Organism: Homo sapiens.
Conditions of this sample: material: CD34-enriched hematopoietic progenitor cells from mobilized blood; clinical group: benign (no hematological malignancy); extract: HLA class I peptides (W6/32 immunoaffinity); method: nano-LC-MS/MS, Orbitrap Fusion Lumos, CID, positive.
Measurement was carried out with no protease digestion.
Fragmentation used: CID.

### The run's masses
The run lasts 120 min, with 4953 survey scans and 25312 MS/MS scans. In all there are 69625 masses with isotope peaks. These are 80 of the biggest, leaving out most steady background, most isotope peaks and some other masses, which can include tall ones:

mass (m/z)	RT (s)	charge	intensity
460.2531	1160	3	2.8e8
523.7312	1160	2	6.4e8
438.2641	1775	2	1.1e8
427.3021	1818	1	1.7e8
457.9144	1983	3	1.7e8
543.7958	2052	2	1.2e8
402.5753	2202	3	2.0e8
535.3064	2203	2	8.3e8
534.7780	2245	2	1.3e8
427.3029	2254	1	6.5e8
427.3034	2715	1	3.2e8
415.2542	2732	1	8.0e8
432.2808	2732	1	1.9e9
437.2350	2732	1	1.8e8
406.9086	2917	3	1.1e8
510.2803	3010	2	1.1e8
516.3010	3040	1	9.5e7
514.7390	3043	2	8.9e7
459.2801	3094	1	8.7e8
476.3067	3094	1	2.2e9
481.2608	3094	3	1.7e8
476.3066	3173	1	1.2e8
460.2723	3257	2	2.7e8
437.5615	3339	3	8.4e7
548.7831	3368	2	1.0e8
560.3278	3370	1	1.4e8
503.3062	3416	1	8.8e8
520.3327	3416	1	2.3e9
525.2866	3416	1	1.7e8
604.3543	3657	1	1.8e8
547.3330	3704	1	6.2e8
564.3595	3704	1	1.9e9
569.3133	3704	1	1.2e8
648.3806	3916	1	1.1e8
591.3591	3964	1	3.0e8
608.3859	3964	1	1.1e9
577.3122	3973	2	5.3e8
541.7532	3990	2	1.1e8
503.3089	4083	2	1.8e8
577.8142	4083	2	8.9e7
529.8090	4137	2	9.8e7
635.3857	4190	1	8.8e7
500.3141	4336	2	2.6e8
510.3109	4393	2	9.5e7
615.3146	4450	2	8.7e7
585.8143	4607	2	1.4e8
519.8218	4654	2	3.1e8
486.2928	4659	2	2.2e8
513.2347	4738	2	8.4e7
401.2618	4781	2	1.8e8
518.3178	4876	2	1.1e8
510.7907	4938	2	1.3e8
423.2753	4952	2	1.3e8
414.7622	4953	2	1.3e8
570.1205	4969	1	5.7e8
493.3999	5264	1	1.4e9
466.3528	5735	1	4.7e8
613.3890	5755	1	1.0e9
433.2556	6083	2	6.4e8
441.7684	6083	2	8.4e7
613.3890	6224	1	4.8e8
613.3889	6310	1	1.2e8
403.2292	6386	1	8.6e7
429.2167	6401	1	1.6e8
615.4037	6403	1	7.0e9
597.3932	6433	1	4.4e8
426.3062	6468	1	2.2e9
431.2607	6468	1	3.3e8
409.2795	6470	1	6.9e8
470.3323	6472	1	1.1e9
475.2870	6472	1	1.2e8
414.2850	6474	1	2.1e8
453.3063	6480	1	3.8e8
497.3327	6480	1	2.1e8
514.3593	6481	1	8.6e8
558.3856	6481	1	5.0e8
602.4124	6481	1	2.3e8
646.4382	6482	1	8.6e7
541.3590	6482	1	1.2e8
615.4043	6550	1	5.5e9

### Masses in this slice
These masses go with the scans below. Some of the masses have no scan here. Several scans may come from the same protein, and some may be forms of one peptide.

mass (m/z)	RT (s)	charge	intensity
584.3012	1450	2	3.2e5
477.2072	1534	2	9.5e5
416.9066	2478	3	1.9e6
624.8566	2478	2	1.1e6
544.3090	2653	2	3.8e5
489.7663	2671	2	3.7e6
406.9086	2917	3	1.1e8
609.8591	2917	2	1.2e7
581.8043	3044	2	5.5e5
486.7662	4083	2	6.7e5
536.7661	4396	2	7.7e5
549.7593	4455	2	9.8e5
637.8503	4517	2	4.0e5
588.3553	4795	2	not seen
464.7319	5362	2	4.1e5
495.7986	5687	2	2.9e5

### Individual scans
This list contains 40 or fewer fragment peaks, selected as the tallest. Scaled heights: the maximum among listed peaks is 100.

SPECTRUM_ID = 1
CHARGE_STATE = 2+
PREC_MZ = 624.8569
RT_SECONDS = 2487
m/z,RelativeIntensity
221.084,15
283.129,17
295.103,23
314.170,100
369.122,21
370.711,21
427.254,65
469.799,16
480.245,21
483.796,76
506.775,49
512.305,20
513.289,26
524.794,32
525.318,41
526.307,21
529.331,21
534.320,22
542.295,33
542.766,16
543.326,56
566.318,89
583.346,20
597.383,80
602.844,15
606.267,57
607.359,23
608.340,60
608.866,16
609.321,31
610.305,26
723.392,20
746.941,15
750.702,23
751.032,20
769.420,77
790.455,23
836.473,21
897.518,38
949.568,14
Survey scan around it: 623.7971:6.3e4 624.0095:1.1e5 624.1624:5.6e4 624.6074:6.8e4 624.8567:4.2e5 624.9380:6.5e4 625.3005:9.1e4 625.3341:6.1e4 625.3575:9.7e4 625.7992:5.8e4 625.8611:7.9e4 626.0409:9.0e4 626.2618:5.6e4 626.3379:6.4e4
Ion assignments: 283.13 = y2 +TY, 512.31 = b5, 314.17 = b6++ +D, 370.71 = b7++ +I, 427.25 = b8++ +I, 483.80 = b9++ +I, 534.32 = b10++ +T, 609.32 = b6-H2O, 610.31 = b6-NH3, 723.39 = b7-NH3, 836.47 = b8-NH3, 525.32 = b10-H2O++
Interpretation: RRAGADIIITY
How sure: 99%

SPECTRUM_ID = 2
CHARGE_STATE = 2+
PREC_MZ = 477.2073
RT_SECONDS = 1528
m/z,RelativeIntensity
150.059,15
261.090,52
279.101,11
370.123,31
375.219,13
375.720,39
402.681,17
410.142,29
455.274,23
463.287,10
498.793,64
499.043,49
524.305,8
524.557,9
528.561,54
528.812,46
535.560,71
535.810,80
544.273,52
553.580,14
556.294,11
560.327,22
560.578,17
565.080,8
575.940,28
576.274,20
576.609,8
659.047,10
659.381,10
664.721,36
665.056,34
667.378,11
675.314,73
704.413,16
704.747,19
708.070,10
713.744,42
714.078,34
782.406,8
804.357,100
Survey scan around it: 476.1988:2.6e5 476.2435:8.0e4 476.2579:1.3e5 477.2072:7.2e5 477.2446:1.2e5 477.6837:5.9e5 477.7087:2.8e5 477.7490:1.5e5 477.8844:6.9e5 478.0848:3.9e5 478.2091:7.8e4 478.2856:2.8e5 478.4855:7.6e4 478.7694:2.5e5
Ion assignments: 150.06 = y1 +M, 279.10 = y2 +E, 410.14 = y3 +M, 544.27 = b6, 675.31 = b7 +M, 804.36 = b8 +E, 402.68 = b8++, 261.09 = y2-H2O
Interpretation: SGKDGVMEM
How sure: 90%

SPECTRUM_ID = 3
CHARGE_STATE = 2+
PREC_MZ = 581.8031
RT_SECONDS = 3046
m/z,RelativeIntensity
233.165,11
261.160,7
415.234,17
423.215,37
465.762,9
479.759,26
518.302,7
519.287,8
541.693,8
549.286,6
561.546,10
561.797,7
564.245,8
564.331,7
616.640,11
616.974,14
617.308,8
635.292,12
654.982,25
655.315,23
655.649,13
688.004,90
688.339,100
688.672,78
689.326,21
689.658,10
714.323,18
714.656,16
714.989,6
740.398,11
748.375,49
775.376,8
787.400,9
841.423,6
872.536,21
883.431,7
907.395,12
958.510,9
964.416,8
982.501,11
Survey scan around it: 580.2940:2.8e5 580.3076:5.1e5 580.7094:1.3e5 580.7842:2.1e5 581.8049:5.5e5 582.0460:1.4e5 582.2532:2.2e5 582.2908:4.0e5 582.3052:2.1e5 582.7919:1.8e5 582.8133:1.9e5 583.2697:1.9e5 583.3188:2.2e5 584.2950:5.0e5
Ion assignments: 415.23 = y3 +PLW, 740.40 = y6 +PDL, 635.29 = b5, 748.38 = b6 +L, 958.51 = b8 +PL, 479.76 = b8++
Interpretation: REHPDLPLW
How sure: 99%

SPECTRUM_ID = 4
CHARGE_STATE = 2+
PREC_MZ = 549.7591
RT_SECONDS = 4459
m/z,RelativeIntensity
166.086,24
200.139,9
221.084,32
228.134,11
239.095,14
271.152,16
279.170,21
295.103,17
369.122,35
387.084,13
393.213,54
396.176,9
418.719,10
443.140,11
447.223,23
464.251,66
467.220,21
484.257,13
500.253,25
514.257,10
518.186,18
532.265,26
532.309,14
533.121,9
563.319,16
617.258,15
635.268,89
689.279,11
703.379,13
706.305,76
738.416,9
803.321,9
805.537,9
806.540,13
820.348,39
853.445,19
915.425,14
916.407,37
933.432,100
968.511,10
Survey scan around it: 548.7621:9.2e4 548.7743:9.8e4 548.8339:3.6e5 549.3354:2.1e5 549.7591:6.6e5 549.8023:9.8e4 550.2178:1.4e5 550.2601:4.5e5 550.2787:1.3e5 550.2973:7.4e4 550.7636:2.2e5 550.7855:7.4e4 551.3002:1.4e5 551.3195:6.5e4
Ion assignments: 166.09 = y1 +F, 279.17 = y2 +L, 393.21 = y3 +N, 464.25 = y4 +A, 563.32 = y5 +V, 635.27 = b5, 706.31 = b6 +A, 820.35 = b7 +N, 933.43 = b8 +L, 447.22 = y4-NH3, 518.19 = b4-H2O, 617.26 = b5-H2O, 689.28 = b6-NH3, 803.32 = b7-NH3, 915.43 = b8-H2O, 916.41 = b8-NH3, 200.14 = internal NL-CO, 228.13 = internal NL
Interpretation: EYNEVANLF
How sure: 99%

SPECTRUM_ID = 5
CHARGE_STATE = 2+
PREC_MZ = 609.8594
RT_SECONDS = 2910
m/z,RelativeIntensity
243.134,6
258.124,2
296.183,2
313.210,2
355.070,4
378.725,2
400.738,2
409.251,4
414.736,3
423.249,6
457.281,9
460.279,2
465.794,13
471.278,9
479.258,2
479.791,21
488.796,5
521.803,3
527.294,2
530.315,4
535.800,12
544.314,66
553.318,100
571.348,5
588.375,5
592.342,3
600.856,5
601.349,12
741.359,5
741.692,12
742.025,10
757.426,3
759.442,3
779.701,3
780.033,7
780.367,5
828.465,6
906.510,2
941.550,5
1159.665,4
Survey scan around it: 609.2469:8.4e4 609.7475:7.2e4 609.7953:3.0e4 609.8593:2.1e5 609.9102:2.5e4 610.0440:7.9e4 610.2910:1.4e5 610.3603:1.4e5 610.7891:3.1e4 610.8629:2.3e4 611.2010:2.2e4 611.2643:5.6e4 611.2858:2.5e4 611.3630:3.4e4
Ion assignments: 759.44 = y6, 906.51 = y7 +F, 313.21 = b2 +RR, 460.28 = b3 +F, 588.38 = b4 +K, 423.25 = b6++ +WA, 479.79 = b7++ +I, 544.31 = b8++ +E, 243.13 = y2-H2O, 296.18 = b2-NH3, 571.35 = b4-NH3, 757.43 = b5-NH3, 378.73 = b5-H2O++, 828.47 = b6-NH3, 414.74 = b6-NH3++, 941.55 = b7-NH3, 471.28 = b7-NH3++, 535.80 = b8-NH3++, 600.86 = precursor-H2O++, 601.35 = precursor-NH3++, 258.12 = internal WA
Interpretation: RRFKWAIEL
How sure: 99%

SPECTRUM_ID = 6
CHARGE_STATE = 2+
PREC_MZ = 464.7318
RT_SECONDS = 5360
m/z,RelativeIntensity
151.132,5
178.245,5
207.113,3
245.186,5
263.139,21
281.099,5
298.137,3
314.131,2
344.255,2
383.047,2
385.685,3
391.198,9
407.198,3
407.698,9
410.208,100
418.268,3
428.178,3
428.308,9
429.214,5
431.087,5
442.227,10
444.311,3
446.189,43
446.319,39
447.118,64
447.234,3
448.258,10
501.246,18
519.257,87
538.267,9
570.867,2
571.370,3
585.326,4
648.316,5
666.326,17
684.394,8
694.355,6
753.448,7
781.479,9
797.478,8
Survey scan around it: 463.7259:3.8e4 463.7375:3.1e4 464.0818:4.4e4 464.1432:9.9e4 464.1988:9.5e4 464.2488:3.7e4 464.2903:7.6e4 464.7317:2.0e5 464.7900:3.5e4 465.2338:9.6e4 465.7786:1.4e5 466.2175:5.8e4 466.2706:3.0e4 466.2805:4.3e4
Ion assignments: 263.14 = y2 +PF, 410.21 = y3 +F, 538.27 = y5 +GA, 694.36 = y7 +GV, 391.20 = b4, 519.26 = b6 +GA, 666.33 = b7 +F, 501.25 = b6-H2O, 648.32 = b7-H2O, 207.11 = a2
Interpretation: SFGVGAFPF
How sure: 90%
Lower-ranked matches: GVSFQFPF (confidence 5%)
The evidence is split between these peptides.

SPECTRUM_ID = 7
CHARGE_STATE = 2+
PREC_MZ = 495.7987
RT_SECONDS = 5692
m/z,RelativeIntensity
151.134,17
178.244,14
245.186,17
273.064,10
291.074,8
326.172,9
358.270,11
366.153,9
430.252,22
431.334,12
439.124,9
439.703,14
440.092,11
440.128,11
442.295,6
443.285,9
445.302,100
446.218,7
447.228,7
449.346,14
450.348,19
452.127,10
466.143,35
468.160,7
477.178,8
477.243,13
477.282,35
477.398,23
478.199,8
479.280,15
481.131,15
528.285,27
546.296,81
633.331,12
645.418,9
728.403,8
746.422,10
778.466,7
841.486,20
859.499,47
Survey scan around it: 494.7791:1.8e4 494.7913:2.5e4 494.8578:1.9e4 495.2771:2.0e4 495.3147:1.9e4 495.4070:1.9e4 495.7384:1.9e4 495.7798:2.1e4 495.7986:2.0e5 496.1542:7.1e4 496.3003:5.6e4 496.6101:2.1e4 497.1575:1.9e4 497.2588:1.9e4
Ion assignments: 245.19 = y2 +LL, 358.27 = y3 +L, 445.30 = y4 +S, 645.42 = y6 +TV, 447.23 = b4, 546.30 = b5 +V, 633.33 = b6 +S, 859.50 = b8 +LL, 528.29 = b5-H2O, 728.40 = b7-H2O, 841.49 = b8-H2O
Interpretation: TLMTVSLLL
How sure: 99%

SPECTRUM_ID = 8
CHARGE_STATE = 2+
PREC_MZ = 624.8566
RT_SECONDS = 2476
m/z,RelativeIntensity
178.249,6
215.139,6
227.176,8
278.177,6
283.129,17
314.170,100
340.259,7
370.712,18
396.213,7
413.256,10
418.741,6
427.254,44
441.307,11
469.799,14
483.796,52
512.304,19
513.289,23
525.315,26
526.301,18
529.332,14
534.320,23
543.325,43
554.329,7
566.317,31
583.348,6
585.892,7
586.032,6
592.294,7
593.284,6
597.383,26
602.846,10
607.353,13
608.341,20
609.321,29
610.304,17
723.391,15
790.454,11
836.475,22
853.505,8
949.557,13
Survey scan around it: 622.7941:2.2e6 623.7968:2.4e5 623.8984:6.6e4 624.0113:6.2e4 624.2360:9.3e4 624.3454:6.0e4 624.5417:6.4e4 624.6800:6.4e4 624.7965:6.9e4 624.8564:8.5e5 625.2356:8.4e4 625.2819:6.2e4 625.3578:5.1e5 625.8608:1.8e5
The same precursor as scan 1 and at about the same time. The peaks in common include that scan's b5, b6++, b7++, b8++, b9++, b10++ and y2.
Ion assignments: 283.13 = y2 +TY, 396.21 = y3 +I, 512.30 = b5, 314.17 = b6++ +D, 370.71 = b7++ +I, 853.51 = b8 +I, 427.25 = b8++, 483.80 = b9++ +I, 534.32 = b10++ +T, 609.32 = b6-H2O, 610.30 = b6-NH3, 723.39 = b7-NH3, 836.48 = b8-NH3, 418.74 = b8-NH3++, 949.56 = b9-NH3, 525.32 = b10-H2O++, 215.14 = internal IT, 227.18 = internal II, 340.26 = internal III, 441.31 = internal IIIT
Interpretation: RRAGADIIITY
How sure: 99%

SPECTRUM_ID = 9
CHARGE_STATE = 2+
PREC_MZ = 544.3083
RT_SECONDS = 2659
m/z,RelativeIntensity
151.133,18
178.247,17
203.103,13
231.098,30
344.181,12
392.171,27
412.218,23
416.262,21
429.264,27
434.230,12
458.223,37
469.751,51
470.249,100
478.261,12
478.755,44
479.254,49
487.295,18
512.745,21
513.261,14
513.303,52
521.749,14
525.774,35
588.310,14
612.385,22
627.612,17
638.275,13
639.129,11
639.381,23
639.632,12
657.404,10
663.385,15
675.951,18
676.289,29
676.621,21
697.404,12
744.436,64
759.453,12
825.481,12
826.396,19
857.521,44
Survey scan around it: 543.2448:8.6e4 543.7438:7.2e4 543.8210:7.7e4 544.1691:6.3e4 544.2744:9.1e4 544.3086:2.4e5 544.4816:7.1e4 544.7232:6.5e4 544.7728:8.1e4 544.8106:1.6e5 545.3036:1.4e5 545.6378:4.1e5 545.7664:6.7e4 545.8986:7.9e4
Ion assignments: 416.26 = y3 +QRL, 657.40 = y5 +LQ, 744.44 = y6 +S, 857.52 = y7 +I, 429.26 = y7++, 231.10 = b2 +TE, 344.18 = b3 +I, 470.25 = b8-NH3++, 203.10 = a2
Interpretation: TEISLQQRL
How sure: 98%

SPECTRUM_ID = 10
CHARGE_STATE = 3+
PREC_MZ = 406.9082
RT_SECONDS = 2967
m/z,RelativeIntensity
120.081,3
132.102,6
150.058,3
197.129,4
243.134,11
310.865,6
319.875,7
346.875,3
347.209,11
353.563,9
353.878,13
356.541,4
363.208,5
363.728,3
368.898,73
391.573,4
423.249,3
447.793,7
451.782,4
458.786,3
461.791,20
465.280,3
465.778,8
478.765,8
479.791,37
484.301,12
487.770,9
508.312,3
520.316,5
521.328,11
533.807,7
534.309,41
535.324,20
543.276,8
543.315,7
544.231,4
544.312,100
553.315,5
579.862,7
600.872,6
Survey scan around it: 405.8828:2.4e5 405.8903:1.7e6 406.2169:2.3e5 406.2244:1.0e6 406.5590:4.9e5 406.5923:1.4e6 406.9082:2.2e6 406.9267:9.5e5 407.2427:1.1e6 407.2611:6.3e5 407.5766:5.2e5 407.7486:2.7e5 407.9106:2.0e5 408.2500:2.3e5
Same neutral mass as scan 5, at another charge. Shared peaks include scan 5's b6++, b7++ and b8++.
Ion assignments: 132.10 = y1 +L, 423.25 = b6++, 479.79 = b7++ +I, 544.31 = b8++ +E, 243.13 = y2-H2O, 120.08 = immonium F
Interpretation: RRFKWAIEL
How sure: 90%

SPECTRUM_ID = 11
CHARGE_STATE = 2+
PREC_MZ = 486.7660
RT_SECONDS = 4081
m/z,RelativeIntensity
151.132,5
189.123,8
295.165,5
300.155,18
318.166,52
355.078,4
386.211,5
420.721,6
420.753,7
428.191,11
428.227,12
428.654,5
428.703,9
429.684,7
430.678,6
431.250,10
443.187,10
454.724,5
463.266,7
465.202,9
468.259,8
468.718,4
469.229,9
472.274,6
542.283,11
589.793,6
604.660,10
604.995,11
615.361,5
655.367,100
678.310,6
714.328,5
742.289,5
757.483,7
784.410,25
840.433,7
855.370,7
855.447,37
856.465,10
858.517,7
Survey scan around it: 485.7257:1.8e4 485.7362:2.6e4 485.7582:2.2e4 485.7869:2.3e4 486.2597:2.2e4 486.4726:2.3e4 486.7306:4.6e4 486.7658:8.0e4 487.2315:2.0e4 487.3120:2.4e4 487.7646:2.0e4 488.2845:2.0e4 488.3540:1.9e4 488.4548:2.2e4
Ion assignments: 189.12 = y2 +AV, 318.17 = y3 +E, 431.25 = y4 +I, 542.28 = b5, 655.37 = b6 +I, 784.41 = b7 +E, 855.45 = b8 +A, 300.16 = y3-H2O
Interpretation: LLDEAIEAV
How sure: 90%

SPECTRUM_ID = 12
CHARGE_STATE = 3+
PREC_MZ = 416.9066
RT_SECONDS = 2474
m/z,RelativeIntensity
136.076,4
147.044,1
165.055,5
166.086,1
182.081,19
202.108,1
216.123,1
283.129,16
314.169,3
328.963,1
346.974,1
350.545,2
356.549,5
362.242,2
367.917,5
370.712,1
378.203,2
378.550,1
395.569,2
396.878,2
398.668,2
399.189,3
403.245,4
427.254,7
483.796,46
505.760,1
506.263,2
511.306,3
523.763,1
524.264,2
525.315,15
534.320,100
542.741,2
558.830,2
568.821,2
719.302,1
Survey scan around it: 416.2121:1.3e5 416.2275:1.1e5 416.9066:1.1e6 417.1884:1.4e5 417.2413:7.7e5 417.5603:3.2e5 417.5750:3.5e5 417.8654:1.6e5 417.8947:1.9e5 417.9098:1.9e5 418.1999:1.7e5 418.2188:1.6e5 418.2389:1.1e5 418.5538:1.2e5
Same neutral mass as scan 8, in a different charge state and at about the same time. Recurring here: that scan's b6++, b7++, b8++, b9++, b10++ and y2.
Ion assignments: 182.08 = y1 +Y, 283.13 = y2 +T, 314.17 = b6++, 370.71 = b7++ +I, 427.25 = b8++ +I, 483.80 = b9++ +I, 534.32 = b10++ +T, 378.20 = y3-H2O, 525.32 = b10-H2O++, 136.08 = immonium Y
Interpretation: RRAGADIIITY
How sure: 99%

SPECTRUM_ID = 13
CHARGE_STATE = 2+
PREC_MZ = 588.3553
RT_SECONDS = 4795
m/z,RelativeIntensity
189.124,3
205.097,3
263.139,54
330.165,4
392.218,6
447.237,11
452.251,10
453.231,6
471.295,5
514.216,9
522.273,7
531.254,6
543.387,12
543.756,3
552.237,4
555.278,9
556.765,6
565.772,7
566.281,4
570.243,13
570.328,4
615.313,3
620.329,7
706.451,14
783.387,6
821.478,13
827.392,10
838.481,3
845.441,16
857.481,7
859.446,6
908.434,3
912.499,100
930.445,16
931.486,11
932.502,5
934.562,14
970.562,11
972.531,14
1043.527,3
Ion assignments: 189.12 = y2 +GL, 543.39 = y5 +KIL, 706.45 = y6 +Y, 821.48 = y7 +D, 934.56 = y8 +I, 452.25 = b4-H2O, 453.23 = b4-NH3, 615.31 = b5-H2O, 857.48 = b7-NH3, 970.56 = b8-NH3
Interpretation: QLIDYKILGL
How sure: 99%

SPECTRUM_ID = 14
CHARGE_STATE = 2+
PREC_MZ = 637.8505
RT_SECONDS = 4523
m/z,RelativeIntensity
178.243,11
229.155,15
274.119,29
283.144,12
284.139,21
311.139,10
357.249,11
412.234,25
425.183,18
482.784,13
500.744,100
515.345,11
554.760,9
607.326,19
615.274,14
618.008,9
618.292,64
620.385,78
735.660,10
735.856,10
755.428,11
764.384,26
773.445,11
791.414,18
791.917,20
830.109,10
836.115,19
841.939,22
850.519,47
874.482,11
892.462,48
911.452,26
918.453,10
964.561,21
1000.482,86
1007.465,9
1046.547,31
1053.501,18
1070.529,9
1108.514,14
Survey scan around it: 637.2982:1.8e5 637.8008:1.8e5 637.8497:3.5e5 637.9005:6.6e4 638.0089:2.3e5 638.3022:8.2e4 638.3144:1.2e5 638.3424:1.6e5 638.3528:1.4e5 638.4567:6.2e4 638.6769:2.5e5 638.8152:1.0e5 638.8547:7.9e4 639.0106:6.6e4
Ion assignments: 229.16 = y2 +PI, 357.25 = y3 +K, 850.52 = y7, 964.56 = y8 +N, 482.78 = y8++, 311.14 = b2 +FY, 425.18 = b3 +N, 918.45 = b7, 1046.55 = b8 +K, 618.29 = b5-NH3, 283.14 = a2, 412.23 = internal PWK
Interpretation: FYNPIPWKPI
How sure: 90%

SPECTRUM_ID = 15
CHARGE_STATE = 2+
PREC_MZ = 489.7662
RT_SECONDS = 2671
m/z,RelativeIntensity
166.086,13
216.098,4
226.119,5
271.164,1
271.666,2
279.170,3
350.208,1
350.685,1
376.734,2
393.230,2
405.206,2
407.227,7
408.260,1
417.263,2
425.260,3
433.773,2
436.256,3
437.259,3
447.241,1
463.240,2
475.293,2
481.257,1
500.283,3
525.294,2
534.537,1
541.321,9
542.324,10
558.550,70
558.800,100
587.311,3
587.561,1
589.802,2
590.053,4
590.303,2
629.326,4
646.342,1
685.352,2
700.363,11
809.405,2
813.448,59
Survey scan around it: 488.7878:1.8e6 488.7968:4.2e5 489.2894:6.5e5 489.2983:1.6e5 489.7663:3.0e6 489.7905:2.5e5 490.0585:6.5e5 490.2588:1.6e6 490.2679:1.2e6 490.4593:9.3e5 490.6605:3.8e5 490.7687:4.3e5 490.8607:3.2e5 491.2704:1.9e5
Ion assignments: 166.09 = y1 +F, 279.17 = y2 +L, 350.21 = y3 +A, 500.28 = b5, 629.33 = b6 +E, 700.36 = b7 +A, 350.69 = b7++, 813.45 = b8 +L, 407.23 = b8++, 481.26 = precursor-NH3++
Interpretation: KGSQVEALF
How sure: 99%

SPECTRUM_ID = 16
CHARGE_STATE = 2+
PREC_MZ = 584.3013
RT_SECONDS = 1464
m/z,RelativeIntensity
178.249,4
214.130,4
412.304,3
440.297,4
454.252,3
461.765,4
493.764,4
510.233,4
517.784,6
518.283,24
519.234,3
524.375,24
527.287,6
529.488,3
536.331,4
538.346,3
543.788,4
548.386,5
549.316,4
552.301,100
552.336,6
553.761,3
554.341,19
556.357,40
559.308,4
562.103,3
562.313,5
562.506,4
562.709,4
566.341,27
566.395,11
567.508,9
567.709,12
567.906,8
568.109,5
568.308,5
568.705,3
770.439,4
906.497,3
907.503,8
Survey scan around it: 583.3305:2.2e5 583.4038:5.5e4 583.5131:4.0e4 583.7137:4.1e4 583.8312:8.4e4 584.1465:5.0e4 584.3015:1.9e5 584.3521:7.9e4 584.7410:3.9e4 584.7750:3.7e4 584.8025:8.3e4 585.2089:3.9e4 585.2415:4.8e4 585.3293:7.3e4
Ion assignments: no assignments
Interpretation: unassigned

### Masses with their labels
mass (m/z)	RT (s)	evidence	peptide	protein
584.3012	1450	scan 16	not assigned	-
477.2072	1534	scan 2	SGKDGVMEM	SLC2A3
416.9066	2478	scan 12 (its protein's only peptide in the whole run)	RRAGADIIITY	ALAD (rests on one peptide)
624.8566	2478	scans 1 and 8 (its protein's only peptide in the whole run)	RRAGADIIITY	ALAD (rests on one peptide)
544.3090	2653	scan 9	TEISLQQRL	NUP155
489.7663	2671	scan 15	KGSQVEALF	NCF2
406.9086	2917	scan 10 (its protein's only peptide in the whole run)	RRFKWAIEL	EMC4 (rests on one peptide)
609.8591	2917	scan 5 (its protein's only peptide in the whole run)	RRFKWAIEL	EMC4 (rests on one peptide)
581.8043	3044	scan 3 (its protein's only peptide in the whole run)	REHPDLPLW	PHF20 (rests on one peptide)
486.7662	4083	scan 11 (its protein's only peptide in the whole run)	LLDEAIEAV	PHRF1 (rests on one peptide)
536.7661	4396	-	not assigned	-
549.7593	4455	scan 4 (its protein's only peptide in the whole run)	EYNEVANLF	PARP11 (rests on one peptide)
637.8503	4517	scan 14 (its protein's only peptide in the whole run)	FYNPIPWKPI	CCDC34 (rests on one peptide)
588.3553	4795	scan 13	QLIDYKILGL	NCF2
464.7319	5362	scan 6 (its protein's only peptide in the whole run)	SFGVGAFPF	RNF5 (rests on one peptide)
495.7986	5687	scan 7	TLMTVSLLL	SLC2A3 (or a close relative)

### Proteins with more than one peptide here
- Scans 2 and 7: 2 peptides of Solute carrier family 2, facilitated glucose transporter member 3 (SLC2A3, P11169). These scans cover residues 347-355 and 475-483 of its 496 residues. 1 of the peptides could also come from a close relative.
- Scans 13 and 15: 2 peptides of Neutrophil cytosol factor 2 (NCF2, P19878). These scans cover residues 105-114 and 458-466 of its 526 residues.